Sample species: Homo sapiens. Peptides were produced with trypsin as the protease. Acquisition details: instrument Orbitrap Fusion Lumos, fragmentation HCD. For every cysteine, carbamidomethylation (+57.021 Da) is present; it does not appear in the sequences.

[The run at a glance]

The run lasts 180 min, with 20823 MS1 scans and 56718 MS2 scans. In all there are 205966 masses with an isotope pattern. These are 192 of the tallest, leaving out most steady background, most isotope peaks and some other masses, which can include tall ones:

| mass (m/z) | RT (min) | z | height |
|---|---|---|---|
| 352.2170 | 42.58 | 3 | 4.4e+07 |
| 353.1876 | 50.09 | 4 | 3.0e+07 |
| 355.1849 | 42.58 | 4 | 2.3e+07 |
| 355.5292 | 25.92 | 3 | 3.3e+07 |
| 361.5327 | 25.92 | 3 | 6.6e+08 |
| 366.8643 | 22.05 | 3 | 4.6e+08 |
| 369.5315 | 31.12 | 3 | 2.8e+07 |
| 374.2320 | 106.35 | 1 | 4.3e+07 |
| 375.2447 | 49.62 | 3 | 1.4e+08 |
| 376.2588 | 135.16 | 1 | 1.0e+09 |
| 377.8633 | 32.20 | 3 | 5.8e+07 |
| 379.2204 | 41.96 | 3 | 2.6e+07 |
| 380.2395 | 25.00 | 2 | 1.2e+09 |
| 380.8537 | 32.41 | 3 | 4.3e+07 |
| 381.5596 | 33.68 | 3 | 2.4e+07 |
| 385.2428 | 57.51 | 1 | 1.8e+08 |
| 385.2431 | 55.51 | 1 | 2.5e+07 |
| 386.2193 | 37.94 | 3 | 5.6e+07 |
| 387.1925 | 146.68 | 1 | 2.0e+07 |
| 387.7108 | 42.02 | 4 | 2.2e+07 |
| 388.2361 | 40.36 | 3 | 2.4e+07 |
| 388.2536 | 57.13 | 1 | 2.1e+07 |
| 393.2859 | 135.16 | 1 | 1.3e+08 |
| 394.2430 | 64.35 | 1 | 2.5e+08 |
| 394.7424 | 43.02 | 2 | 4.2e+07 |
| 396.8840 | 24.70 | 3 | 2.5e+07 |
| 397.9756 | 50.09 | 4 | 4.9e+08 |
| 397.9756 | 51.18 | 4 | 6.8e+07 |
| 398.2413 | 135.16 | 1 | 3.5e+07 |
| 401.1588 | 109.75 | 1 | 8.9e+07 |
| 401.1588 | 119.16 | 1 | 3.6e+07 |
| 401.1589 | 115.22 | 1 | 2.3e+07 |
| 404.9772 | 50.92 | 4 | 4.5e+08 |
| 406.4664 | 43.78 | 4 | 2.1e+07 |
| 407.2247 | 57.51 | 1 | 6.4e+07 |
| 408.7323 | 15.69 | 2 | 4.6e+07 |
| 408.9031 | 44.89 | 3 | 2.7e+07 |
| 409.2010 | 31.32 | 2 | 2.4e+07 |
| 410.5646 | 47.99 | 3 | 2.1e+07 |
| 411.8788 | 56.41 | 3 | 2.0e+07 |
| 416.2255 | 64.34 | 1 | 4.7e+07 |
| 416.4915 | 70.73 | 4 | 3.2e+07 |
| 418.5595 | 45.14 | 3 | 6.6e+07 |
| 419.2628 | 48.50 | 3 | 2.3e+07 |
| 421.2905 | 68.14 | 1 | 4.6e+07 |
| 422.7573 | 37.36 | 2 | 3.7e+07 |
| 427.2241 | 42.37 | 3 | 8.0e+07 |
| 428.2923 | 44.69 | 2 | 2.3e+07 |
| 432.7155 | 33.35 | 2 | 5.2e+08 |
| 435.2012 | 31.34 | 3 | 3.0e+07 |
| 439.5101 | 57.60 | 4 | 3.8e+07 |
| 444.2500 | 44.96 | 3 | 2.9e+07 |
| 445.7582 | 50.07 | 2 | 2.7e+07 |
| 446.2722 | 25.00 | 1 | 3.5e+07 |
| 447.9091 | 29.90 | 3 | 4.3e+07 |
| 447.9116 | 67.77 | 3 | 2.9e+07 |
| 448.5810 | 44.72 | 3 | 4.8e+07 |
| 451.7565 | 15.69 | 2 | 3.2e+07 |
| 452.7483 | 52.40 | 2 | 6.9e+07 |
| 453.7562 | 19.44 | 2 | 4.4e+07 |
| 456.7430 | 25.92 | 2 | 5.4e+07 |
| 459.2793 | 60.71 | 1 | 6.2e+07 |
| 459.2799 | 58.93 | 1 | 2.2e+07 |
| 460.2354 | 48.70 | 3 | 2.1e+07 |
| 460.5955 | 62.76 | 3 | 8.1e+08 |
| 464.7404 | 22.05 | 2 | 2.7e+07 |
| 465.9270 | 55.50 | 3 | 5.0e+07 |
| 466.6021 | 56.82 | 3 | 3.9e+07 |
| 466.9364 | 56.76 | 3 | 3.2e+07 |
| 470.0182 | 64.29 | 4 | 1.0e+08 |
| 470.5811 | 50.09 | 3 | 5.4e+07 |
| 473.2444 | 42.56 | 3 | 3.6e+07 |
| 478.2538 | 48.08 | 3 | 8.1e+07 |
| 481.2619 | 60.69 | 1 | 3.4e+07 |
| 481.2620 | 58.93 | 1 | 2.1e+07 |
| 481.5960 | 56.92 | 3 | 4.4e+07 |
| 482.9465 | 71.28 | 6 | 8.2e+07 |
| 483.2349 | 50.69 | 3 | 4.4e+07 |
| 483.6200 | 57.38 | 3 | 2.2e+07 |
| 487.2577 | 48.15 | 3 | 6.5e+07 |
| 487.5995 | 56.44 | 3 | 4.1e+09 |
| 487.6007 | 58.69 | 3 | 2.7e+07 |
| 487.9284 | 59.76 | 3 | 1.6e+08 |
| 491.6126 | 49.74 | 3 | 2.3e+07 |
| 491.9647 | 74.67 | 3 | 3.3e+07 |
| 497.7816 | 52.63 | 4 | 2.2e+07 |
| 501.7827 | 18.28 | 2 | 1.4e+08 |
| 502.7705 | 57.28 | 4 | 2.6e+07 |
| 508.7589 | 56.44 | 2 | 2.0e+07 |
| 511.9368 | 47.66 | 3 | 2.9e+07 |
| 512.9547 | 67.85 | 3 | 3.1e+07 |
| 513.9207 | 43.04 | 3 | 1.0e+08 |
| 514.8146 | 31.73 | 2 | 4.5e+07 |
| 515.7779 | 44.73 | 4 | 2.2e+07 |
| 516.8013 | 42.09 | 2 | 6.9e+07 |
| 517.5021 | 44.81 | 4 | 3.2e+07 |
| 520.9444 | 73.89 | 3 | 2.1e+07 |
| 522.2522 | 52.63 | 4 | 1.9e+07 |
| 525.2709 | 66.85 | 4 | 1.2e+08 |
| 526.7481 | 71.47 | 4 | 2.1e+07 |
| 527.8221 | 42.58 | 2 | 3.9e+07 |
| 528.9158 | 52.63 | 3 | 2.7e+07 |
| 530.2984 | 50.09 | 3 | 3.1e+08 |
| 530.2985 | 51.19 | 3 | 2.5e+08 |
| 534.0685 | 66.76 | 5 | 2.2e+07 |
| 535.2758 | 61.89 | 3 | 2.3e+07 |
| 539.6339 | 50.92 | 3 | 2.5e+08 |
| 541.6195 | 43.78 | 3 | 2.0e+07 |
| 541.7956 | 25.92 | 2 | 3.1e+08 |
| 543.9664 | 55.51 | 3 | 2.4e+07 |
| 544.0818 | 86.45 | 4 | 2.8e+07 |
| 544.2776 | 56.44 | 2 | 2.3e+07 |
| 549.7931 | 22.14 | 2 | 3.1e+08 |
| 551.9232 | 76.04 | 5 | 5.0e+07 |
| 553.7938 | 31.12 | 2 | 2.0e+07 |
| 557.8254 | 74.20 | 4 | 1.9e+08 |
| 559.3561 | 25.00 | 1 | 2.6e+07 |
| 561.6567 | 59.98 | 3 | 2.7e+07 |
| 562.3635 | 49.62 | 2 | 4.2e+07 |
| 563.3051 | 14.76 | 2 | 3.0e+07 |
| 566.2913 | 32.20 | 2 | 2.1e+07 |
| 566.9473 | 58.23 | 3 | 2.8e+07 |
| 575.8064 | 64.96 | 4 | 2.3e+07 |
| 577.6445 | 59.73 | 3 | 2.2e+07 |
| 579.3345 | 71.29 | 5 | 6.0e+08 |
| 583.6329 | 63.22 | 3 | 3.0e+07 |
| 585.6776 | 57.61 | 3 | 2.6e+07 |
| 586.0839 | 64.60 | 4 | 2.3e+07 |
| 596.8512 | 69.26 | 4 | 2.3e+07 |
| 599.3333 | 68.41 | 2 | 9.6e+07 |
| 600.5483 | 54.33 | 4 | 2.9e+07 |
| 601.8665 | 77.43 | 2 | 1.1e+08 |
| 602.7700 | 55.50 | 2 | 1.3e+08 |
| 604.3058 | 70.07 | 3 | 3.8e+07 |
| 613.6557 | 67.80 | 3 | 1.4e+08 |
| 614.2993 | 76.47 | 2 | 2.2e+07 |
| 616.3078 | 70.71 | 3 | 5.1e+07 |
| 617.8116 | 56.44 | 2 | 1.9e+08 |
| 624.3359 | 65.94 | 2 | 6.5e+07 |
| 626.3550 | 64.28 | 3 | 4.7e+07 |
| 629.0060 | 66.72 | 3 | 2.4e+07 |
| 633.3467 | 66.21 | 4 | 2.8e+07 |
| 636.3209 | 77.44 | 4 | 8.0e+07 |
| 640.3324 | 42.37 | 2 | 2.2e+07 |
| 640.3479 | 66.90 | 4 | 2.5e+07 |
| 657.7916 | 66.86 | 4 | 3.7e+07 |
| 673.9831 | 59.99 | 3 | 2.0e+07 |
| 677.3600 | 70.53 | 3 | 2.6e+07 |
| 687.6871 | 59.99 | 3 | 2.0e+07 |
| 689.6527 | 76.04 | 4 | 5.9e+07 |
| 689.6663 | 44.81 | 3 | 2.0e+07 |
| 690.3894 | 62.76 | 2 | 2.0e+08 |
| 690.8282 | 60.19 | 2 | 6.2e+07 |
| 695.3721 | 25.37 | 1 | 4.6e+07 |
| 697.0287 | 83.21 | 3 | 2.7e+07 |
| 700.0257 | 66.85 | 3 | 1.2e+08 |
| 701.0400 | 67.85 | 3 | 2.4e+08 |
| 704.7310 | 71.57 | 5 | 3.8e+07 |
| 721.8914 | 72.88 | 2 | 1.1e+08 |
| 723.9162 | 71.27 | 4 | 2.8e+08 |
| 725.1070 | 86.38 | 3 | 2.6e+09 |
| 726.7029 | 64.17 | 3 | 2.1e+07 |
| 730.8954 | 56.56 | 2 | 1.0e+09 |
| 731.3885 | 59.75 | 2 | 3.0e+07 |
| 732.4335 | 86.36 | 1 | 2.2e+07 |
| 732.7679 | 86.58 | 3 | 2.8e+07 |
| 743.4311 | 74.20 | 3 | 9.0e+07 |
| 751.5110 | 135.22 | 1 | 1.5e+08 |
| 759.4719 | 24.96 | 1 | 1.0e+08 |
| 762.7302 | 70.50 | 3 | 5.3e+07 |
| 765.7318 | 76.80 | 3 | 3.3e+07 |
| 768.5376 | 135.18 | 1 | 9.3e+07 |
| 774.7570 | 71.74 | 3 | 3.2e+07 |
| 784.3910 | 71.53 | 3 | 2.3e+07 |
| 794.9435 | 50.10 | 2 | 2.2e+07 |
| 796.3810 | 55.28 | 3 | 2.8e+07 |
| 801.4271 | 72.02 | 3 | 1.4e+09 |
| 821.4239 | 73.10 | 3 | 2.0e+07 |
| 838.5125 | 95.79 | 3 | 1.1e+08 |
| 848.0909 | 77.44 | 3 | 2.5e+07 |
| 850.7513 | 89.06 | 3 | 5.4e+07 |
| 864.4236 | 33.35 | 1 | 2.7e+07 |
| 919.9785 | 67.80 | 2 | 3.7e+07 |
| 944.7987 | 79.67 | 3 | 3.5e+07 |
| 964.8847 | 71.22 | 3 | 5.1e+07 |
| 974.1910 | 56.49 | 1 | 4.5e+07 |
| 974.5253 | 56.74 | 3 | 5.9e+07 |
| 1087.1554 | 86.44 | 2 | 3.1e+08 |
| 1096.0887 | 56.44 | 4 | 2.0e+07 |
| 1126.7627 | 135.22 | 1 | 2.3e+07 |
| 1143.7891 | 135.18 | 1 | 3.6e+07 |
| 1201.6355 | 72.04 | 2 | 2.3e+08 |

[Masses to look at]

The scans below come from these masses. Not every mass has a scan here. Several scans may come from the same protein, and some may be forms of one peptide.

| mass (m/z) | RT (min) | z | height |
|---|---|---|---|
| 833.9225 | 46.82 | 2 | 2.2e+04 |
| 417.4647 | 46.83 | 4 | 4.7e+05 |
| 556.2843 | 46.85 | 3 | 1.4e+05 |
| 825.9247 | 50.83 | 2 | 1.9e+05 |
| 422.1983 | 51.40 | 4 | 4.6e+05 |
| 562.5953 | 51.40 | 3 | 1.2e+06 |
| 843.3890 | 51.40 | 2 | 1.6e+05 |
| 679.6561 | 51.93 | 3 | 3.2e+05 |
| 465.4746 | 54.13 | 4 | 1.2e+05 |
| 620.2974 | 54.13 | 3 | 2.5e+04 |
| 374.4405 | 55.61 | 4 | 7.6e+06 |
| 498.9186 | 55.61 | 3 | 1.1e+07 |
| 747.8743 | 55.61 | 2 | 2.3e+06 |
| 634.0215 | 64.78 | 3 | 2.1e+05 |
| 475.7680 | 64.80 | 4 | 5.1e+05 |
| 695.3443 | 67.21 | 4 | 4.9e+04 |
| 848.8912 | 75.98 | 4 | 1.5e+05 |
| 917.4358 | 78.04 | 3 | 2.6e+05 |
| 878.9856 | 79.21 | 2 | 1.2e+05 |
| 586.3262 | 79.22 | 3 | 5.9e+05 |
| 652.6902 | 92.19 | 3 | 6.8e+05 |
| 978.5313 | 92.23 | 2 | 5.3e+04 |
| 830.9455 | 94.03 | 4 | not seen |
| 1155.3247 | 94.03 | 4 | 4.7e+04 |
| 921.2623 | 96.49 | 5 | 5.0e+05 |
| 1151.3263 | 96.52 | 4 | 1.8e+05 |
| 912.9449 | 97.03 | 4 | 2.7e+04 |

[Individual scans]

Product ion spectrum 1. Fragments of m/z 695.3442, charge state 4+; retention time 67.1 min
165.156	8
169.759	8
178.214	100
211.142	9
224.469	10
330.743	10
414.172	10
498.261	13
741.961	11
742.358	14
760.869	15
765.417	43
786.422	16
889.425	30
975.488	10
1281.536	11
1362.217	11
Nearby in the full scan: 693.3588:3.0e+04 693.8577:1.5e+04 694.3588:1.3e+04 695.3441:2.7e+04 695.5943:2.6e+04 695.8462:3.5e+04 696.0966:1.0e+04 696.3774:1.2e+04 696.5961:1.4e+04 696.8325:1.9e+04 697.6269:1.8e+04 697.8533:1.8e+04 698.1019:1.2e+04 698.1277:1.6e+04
Best match: MK[+114.0429]DVPGFLQQSQNSGPGQPAVWHR
Confidence: 60%
Lower-ranked matches: none in contention
Matched peaks: y6 (765.417), b7 (889.425), y14²⁺ (760.869), b6 (742.358), y3 (498.261)

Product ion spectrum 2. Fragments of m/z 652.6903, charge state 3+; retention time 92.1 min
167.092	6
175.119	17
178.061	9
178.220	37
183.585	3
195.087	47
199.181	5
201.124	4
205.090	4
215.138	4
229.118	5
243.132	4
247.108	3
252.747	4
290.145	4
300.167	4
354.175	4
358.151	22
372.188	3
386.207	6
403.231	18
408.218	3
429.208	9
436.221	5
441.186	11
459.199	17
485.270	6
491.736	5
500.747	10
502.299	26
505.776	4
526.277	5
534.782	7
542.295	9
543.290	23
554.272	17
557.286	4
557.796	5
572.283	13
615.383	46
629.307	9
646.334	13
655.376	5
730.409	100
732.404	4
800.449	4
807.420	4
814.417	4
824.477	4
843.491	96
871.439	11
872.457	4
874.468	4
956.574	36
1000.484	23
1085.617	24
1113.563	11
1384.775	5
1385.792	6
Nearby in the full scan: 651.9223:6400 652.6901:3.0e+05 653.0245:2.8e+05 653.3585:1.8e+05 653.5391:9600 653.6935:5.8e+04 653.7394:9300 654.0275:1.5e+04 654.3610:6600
Best match: GHYTIGK[+114.0429]EIIDLVLDR
Confidence: 99%
Lower-ranked matches: none in contention
Matched peaks: y6 (730.409), y7 (843.491), b2 (195.087), y5 (615.383), y8 (956.574), y4 (502.299), y9 (1085.617), b8 (1000.484), b3 (358.151), y3 (403.231), b5-H2O (554.272), b4 (459.199), y1 (175.119), b5 (572.283), b9 (1113.563), b4-H2O (441.186), b7 (871.439), b8²⁺ (500.747), b6 (629.307), GK[+114.0429]E internal (429.208), IGK[+114.0429]E internal (542.295), y3-NH3 (386.207), a2 (167.092), y4-NH3 (485.270), y10-H2O²⁺ (655.376), y11 (1384.775), b7²⁺ (436.221), ID internal (229.118), b8-H2O²⁺ (491.736), GK[+114.0429] internal (300.167), y2 (290.145), ID-CO internal (201.124), TI internal (215.138), EI internal (243.132), b9²⁺ (557.286), K[+114.0429]E-H2O internal (354.175), K[+114.0429]E internal (372.188)

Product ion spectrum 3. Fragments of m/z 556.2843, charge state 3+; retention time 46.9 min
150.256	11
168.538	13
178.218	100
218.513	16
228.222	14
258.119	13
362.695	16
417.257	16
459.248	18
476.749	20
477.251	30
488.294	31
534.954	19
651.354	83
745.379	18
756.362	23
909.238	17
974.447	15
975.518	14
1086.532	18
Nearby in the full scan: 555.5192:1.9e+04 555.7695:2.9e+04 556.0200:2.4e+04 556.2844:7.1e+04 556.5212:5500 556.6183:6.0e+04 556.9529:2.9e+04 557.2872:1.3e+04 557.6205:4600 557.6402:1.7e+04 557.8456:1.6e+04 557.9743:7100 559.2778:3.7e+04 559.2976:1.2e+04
Best match: LDHKFDLM[+15.9949]YAK[+114.0429]R
Confidence: 90%
Lower-ranked matches: none in contention
Matched peaks: y4 (651.354), y3 (488.294), b4-NH3 (477.251), b6 (756.362), parent-CH4SO³⁺ (534.954), y2 (417.257)

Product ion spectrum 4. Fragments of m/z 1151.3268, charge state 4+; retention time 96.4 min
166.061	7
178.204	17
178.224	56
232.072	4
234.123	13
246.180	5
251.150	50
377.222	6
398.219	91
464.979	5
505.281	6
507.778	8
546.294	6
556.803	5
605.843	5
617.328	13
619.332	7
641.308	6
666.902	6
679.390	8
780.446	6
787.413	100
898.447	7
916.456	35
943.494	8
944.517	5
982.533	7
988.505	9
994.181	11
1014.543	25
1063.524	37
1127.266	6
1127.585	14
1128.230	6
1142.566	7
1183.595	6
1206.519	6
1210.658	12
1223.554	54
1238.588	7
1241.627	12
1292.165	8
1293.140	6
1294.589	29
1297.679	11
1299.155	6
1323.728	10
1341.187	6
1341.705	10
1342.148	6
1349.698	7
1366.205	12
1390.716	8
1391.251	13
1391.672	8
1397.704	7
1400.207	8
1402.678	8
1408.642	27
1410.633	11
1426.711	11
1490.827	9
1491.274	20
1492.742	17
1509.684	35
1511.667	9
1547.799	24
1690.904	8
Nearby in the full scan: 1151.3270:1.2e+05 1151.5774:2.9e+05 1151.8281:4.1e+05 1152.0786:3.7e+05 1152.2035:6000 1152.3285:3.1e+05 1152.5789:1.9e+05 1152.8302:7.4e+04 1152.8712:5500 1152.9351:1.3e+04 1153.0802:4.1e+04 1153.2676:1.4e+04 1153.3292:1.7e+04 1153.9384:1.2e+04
Best match: IHFPLATYAPVISAEK[+114.0429]AYHEQLSVAEITNACFEPANQMVK
Confidence: 99%
Lower-ranked matches: none in contention
Matched peaks: y7 (787.413), b3 (398.219), y10 (1223.554), b2 (251.150), y9 (1063.524), y8 (916.456), y13 (1509.684), y11 (1294.589), y12 (1408.642), b9 (1014.543), PLATYA internal (617.328), b11 (1210.658), b22²⁺ (1297.679), b26³⁺ (994.181), b12 (1323.728), b24²⁺ (1390.716), b6 (679.390), b9²⁺ (507.778), b8 (943.494), y5 (619.332), y8-H2O (898.447), y10-NH3 (1206.519), b30³⁺ (1127.266), y3 (377.222), b7 (780.446), PANQMV internal (641.308), PLATY internal (546.294), b23²⁺ (1341.187), y4 (505.281), b11²⁺ (605.843), y2 (246.180)

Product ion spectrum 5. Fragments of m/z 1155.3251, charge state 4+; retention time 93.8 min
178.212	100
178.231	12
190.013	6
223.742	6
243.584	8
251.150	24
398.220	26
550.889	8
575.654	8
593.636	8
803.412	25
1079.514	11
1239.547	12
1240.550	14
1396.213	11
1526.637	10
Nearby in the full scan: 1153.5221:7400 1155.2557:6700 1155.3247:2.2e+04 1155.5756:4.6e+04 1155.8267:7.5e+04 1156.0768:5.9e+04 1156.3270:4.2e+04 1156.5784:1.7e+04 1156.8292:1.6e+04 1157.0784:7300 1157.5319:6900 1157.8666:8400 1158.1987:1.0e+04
Compared with scan 4, this peptide measures about 15.99 Da heavier. Recurring here: that scan's b2 and b3. Moved by the same mass: scan 4's y7 to 803.412, y9 to 1079.514, y10 to 1239.547.
Best match: IHFPLATYAPVISAEK[+114.0429]AYHEQLSVAEITNACFEPANQM[+15.9949]VK
Confidence: 60%
Lower-ranked matches: none in contention
Matched peaks: b3 (398.220), y7 (803.412), b2 (251.150), y10 isotope (1240.550), y10 (1239.547), y9 (1079.514)

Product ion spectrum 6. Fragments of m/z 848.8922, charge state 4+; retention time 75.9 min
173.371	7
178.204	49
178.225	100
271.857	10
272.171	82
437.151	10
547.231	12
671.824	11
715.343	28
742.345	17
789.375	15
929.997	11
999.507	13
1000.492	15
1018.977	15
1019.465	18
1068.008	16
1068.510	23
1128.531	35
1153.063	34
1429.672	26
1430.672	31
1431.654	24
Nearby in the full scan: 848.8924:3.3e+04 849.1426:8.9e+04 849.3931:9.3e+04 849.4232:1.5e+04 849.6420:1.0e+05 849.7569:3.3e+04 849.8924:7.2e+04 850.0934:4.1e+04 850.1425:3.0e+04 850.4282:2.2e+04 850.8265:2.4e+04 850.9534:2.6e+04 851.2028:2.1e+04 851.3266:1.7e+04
Best match: AYHEQLSVAEITNACFEPANQMVK[+114.0429]CDPR
Confidence: 90%
Lower-ranked matches: none in contention
Matched peaks: y2 (272.171), b10 (1128.531), y11 isotope (1430.672), y11²⁺ (715.343), y11 (1429.672), y7 (1019.465), b6 (742.345), y5 (789.375), b9 (999.507), y4 (547.231), b12²⁺ (671.824), CFE internal (437.151)

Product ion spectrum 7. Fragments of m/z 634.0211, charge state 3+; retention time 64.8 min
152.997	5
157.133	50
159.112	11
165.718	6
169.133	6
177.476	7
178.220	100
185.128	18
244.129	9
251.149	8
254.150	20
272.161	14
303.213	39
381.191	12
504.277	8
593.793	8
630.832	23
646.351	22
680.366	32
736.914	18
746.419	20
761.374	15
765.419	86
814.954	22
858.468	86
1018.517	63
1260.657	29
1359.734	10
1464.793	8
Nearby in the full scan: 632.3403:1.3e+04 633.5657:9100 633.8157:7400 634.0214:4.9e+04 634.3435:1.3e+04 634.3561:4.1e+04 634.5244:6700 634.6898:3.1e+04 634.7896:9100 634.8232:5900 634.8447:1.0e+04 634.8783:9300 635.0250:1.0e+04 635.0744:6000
Best match: ALSVGLVK[+114.0429]GSIDEVDKR
Confidence: 99%
Lower-ranked matches: none in contention
Matched peaks: y15²⁺ (858.468), y13²⁺ (765.419), y9 (1018.517), a2 (157.133), y2 (303.213), y11²⁺ (680.366), y10 (1260.657), y10²⁺ (630.832), y14²⁺ (814.954), y5 (646.351), b3-H2O (254.150), b2 (185.128), y12²⁺ (736.914), y6 (761.374), b3 (272.161), y6²⁺ (381.191), y11 (1359.734), DK internal (244.129), b14-H2O (1464.793)

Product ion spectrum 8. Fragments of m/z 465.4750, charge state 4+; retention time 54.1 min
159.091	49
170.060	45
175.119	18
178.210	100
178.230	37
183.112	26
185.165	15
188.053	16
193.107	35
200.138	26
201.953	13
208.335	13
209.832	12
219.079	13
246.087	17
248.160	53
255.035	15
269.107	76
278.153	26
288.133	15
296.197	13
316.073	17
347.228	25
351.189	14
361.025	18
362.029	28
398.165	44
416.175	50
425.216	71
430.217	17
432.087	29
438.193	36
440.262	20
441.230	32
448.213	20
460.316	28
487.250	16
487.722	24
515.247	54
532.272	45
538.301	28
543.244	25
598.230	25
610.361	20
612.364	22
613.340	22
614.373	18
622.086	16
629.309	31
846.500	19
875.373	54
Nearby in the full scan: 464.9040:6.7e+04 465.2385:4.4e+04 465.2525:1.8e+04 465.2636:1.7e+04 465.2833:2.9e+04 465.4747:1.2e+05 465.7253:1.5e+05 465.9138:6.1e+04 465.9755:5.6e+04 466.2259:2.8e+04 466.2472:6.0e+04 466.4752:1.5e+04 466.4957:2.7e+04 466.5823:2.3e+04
Best match: HMFVK[+114.0429]QVDMDHVMK
Confidence: 99%
Lower-ranked matches: none in contention
Matched peaks: b2 (269.107), y7 (875.373), b4 (515.247), b3 (416.175), b3-H2O (398.165), y7²⁺ (438.193), y5 (629.309), y2 (278.153), y9-NH3²⁺ (543.244), y8²⁺ (487.722), a4 (487.250)

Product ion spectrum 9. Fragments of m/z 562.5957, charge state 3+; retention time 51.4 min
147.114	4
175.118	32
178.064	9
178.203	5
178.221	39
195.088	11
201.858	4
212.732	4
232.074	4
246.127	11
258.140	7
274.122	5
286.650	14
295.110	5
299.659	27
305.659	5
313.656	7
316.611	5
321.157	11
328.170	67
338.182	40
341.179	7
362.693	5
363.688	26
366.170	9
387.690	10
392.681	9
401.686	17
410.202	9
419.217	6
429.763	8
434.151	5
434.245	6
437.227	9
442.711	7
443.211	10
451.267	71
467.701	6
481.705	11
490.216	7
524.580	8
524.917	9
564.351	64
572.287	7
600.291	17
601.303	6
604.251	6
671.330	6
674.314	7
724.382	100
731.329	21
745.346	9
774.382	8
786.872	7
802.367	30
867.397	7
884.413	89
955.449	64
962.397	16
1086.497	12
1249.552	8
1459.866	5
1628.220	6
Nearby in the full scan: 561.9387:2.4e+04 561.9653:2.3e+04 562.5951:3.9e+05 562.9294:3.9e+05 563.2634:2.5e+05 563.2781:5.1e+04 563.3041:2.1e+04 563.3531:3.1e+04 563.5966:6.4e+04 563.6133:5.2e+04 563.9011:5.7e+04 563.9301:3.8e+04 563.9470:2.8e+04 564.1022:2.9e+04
Best match: HGK[+114.0429]YMACCLLYR
Confidence: 99%
Lower-ranked matches: none in contention
Matched peaks: y5 (724.382), y6 (884.413), y3 (451.267), y4 (564.351), y7 (955.449), y2 (338.182), y1 (175.118), b6 (802.367), b5 (731.329), b4 (600.291), b6²⁺ (401.686), b7 (962.397), y8 (1086.497), CL-CO internal (246.127), b7²⁺ (481.705), b2 (195.088), y2-NH3 (321.157), b6-H2O²⁺ (392.681), b5²⁺ (366.170), b3 (437.227), y9 (1249.552), y6²⁺ (442.711), b3-H2O (419.217), y3-NH3 (434.245), CL internal (274.122), CCL internal (434.151), YM internal (295.110), y5²⁺ (362.693), AC internal (232.074)

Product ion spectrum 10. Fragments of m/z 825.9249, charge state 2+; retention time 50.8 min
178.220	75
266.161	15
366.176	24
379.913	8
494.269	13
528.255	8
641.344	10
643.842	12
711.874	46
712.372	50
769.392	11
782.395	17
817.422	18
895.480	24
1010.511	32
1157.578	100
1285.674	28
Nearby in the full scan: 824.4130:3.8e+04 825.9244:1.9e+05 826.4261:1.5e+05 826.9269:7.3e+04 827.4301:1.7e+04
Best match: LDHKFDLMYAK[+114.0429]R
Confidence: 99%
Lower-ranked matches: none in contention
Matched peaks: y8 (1157.578), y10²⁺ isotope (712.372), y10²⁺ (711.874), y7 (1010.511), y9 (1285.674), y6 (895.480), b3 (366.176), parent-NH3²⁺ (817.422), y5 (782.395), HK internal (266.161), b4 (494.269), y11²⁺ (769.392), b5 (641.344), DHKF internal (528.255)

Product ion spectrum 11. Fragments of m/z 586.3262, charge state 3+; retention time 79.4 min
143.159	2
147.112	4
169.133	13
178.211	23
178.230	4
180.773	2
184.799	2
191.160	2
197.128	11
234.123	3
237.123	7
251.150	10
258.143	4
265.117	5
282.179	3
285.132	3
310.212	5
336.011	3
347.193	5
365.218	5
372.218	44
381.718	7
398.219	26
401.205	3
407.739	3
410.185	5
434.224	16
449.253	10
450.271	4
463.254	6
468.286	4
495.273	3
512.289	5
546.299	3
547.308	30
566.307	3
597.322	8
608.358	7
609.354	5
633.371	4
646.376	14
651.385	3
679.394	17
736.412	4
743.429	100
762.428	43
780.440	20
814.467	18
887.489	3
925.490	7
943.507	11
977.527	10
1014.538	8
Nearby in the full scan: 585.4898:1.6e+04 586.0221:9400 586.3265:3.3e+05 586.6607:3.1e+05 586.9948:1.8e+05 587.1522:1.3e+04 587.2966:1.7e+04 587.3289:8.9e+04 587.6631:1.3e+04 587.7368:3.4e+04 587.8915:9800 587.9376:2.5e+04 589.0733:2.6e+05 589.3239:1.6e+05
Compared with scan 4, the neutral mass is about 2845.32 Da lighter. Shared peaks include scan 4's b2, b3, b6, b7, b8 and b9.
Best match: IHFPLATYAPVISAEK
Confidence: 99%
Lower-ranked matches: none in contention
Matched peaks: y7 (743.429), y7²⁺ (372.218), b7-H2O (762.428), y5 (547.308), b3 (398.219), b7 (780.440), y8 (814.467), b6 (679.394), y4 (434.224), y6 (646.376), PV-CO internal (169.133), PV internal (197.128), b8 (943.507), b2 (251.150), y9 (977.527), PVISAE internal (597.322), b9 (1014.538), b7-H2O²⁺ (381.718), b8-H2O (925.490), TY-CO internal (237.123), b5 (608.358), b8-H2O²⁺ (463.254), PVI internal (310.212), TY internal (265.117), y3 (347.193), y2-H2O (258.143), y1 (147.112), ISAE internal (401.205), b4 (495.273), y11-H2O²⁺ (566.307), PLA internal (282.179), HF internal (285.132), y8²⁺ (407.739)

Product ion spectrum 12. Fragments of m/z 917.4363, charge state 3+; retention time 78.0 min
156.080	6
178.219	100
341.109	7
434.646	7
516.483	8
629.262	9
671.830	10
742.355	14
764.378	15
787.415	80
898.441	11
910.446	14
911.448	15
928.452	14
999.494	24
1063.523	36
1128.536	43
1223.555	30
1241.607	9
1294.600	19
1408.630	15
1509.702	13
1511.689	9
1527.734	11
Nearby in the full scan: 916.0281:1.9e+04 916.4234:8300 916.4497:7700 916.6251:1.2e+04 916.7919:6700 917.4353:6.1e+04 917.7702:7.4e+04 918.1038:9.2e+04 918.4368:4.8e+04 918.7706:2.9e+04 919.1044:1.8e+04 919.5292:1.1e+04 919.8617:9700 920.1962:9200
Relative to scan 6, this peptide measures about 642.25 Da lighter. The peaks in common include that scan's b6, b9, b10 and b12²⁺. Moved by the same mass: scan 6's y11 to 787.415 (y7 here).
Best match: AYHEQLSVAEITNACFEPANQMVK
Confidence: 90%
Lower-ranked matches: none in contention
Matched peaks: y7 (787.415), b10 (1128.536), y9 (1063.523), y10 (1223.555), b9 (999.494), y11 (1294.600), parent-H2O³⁺ (911.448), b14²⁺ (764.378), y12 (1408.630), b8 (928.452), b8-H2O (910.446), b6 (742.355), y13 (1509.702), y8-H2O (898.441), b14 (1527.734), b12²⁺ (671.830), b11 (1241.607), b5 (629.262)

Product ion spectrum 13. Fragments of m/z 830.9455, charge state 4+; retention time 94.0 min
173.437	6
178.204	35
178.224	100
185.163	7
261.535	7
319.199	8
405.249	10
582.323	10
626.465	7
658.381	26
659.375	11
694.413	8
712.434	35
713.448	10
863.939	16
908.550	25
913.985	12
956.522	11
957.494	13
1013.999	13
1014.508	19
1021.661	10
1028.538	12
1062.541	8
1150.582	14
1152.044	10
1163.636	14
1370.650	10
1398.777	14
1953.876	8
Best match: LK[+114.0429]SVGIPVLCLNSVDDVFSPSHAIPIETAK
Confidence: 90%
Lower-ranked matches: none in contention
Matched peaks: b6 (712.434), y6 (658.381), b8 (908.550), y19²⁺ isotope (1014.508), y16²⁺ (863.939), y11 (1163.636), y21²⁺ (1150.582), y19²⁺ (1013.999), b7²⁺ (405.249), y11²⁺ (582.323), b6-H2O (694.413), y3 (319.199)

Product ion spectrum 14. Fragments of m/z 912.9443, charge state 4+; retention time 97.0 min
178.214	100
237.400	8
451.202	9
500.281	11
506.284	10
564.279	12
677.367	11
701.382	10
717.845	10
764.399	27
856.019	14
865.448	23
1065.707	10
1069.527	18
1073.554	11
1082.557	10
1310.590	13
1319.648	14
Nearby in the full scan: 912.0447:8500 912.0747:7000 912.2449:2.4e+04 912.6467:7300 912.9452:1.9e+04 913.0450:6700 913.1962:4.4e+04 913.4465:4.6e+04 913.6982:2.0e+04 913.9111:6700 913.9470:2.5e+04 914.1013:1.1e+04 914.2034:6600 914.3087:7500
Best match: K[+114.0429]LADQCTGLQGFLVFHSFGGGTGSGFTSLLM[+15.9949]ER
Confidence: 60%
Lower-ranked matches: none in contention
Matched peaks: y6 (764.399), y7 (865.448), y9 (1069.527), y4 (564.279), y4-CH4SO (500.281), y5 (677.367), b18²⁺ (1082.557), y3 (451.202)

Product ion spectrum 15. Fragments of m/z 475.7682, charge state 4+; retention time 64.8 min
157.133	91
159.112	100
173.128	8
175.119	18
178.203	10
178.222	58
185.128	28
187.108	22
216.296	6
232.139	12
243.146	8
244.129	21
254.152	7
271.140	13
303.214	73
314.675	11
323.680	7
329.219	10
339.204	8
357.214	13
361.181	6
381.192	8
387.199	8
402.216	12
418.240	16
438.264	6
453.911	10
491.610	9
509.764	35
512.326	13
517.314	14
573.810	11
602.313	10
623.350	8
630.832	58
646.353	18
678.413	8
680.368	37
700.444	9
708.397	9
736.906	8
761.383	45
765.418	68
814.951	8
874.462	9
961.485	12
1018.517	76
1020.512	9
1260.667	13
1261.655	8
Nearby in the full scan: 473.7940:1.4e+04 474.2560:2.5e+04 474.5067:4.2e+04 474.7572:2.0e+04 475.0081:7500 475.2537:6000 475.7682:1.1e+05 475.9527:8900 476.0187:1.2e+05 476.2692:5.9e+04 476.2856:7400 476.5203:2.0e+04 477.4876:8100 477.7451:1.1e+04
Same neutral mass as scan 7, in a different charge state and at about the same time. The peaks in common include that scan's y6²⁺, y9, y10, y10²⁺, y11²⁺, y12²⁺, y13²⁺ and y14²⁺.
Best match: ALSVGLVK[+114.0429]GSIDEVDKR
Confidence: 99%
Lower-ranked matches: none in contention
Matched peaks: SV-CO internal (159.112), a2 (157.133), y9 (1018.517), y2 (303.214), y13²⁺ (765.418), y10²⁺ (630.832), y6 (761.383), y11²⁺ (680.368), y9²⁺ (509.764), b2 (185.128), SV internal (187.108), DK internal (244.129), y1 (175.119), y5 (646.353), y3 (418.240), y4 (517.314), LSVG internal (357.214), y10 (1260.667), y8 (961.485), y5-H2O²⁺ (314.675), y11³⁺ (453.911), y12³⁺ (491.610), y7 (874.462), y6²⁺ (381.192), K[+114.0429]GS internal (387.199), y12²⁺ (736.906), y14²⁺ (814.951), y5²⁺ (323.680), b3-H2O (254.152)

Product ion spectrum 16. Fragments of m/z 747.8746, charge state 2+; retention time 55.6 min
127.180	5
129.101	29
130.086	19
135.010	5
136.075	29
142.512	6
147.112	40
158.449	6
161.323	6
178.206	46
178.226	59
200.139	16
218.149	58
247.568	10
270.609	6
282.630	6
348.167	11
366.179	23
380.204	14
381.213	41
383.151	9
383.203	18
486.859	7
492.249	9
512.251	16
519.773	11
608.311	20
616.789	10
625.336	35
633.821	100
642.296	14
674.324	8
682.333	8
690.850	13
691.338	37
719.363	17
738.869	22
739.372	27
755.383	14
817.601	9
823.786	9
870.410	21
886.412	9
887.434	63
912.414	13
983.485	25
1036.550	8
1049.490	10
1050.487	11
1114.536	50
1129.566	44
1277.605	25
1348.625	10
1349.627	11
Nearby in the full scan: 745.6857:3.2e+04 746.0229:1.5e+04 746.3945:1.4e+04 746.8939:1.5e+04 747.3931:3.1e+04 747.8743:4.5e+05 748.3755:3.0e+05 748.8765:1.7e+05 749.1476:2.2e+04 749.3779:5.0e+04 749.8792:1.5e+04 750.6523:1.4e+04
Against scan 10, this peptide measures about 156.10 Da lighter. Shared peaks include scan 10's b3. Shifted by that mass, divided by the ion's charge: that scan's y9 to 1129.566 (y8 here), y10²⁺ to 633.821 (y9²⁺ here), y11²⁺ to 691.338 (y10²⁺ here).
Best match: LDHK[+114.0429]FDLMYAK
Confidence: 99%
Lower-ranked matches: none in contention
Matched peaks: y9²⁺ (633.821), y7 (887.434), y2 (218.149), b8 (1114.536), y8 (1129.566), y3 (381.213), y1 (147.112), y10²⁺ (691.338), y5 (625.336), imm(Y) (136.075), y1-H2O (129.101), parent-NH3²⁺ (739.372), b7 (983.485), b9 (1277.605), b3 (366.179), parent-H2O²⁺ (738.869), b6 (870.410), b4 (608.311), y1-NH3 (130.086), y4 (512.251), y2-H2O (200.139), HK[+114.0429] internal (380.204), DHK[+114.0429]F internal (642.296), b5 (755.383), b10 isotope (1349.627), b3-H2O (348.167), b10 (1348.625), b7²⁺ (492.249), y10-H2O²⁺ (682.333)

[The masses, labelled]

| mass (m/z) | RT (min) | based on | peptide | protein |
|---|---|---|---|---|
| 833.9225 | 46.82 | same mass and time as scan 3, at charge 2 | LDHKFDLM[+15.9949]YAK[+114.0429]R | TUBA1A (or a close relative) |
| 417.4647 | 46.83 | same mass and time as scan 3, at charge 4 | LDHKFDLM[+15.9949]YAK[+114.0429]R | TUBA1A (or a close relative) |
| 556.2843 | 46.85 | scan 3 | LDHKFDLM[+15.9949]YAK[+114.0429]R | TUBA1A (or a close relative) |
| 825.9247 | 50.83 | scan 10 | LDHKFDLMYAK[+114.0429]R | TUBA1A (or a close relative) |
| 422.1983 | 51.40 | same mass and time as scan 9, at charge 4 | HGK[+114.0429]YMACCLLYR | TUBA1A (or a close relative) |
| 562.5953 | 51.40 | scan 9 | HGK[+114.0429]YMACCLLYR | TUBA1A (or a close relative) |
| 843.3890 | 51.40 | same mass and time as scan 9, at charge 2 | HGK[+114.0429]YMACCLLYR | TUBA1A (or a close relative) |
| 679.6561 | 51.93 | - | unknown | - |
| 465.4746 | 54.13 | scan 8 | HMFVK[+114.0429]QVDMDHVMK | ABHD3 |
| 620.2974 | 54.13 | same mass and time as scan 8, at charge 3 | HMFVK[+114.0429]QVDMDHVMK | ABHD3 |
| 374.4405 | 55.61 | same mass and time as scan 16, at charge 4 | LDHK[+114.0429]FDLMYAK | TUBA1A (or a close relative) |
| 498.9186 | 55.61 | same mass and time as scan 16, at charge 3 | LDHK[+114.0429]FDLMYAK | TUBA1A (or a close relative) |
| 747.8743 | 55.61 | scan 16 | LDHK[+114.0429]FDLMYAK | TUBA1A (or a close relative) |
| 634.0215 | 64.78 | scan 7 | ALSVGLVK[+114.0429]GSIDEVDKR | PSMD13 |
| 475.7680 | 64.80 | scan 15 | ALSVGLVK[+114.0429]GSIDEVDKR | PSMD13 |
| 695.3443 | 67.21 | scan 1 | MK[+114.0429]DVPGFLQQSQNSGPGQPAVWHR (uncertain) | PSMD13, if the peptide is right |
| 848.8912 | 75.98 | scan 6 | AYHEQLSVAEITNACFEPANQMVK[+114.0429]CDPR | TUBA1A (or a close relative) |
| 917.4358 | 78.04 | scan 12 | AYHEQLSVAEITNACFEPANQMVK | TUBA1A (or a close relative) |
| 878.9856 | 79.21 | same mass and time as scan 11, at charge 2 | IHFPLATYAPVISAEK | TUBA1A (or a close relative) |
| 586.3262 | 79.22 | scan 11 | IHFPLATYAPVISAEK | TUBA1A (or a close relative) |
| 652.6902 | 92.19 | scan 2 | GHYTIGK[+114.0429]EIIDLVLDR | TUBA1A (or a close relative) |
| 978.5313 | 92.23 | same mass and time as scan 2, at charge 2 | GHYTIGK[+114.0429]EIIDLVLDR | TUBA1A (or a close relative) |
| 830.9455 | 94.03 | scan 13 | LK[+114.0429]SVGIPVLCLNSVDDVFSPSHAIPIETAK | ABHD3 |
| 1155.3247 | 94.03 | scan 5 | IHFPLATYAPVISAEK[+114.0429]AYHEQLSVAEITNACFEPANQM[+15.9949]VK (uncertain) | TUBA1A (or a close relative), if the peptide is right |
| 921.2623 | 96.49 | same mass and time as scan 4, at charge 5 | IHFPLATYAPVISAEK[+114.0429]AYHEQLSVAEITNACFEPANQMVK | TUBA1A (or a close relative) |
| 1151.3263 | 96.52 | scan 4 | IHFPLATYAPVISAEK[+114.0429]AYHEQLSVAEITNACFEPANQMVK | TUBA1A (or a close relative) |
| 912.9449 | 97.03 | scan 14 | K[+114.0429]LADQCTGLQGFLVFHSFGGGTGSGFTSLLM[+15.9949]ER (uncertain) | TUBA1A (or a close relative), if the peptide is right |

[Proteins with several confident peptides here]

- Scans 2, 3, 4, 6, 9, 10, 11, 12 and 16: 8 peptides of Tubulin alpha-1A chain (TUBA1A, Q71U36). These scans cover residues 106-121, 265-320 and 391-402 of its 451 residues. Each could also come from a close relative. Scans 5 and 14 may belong here too.
- Scans 8 and 13: 2 peptides of Phospholipase ABHD3 (ABHD3, Q8WU67). These scans cover residues 284-297 and 331-360 of its 409 residues.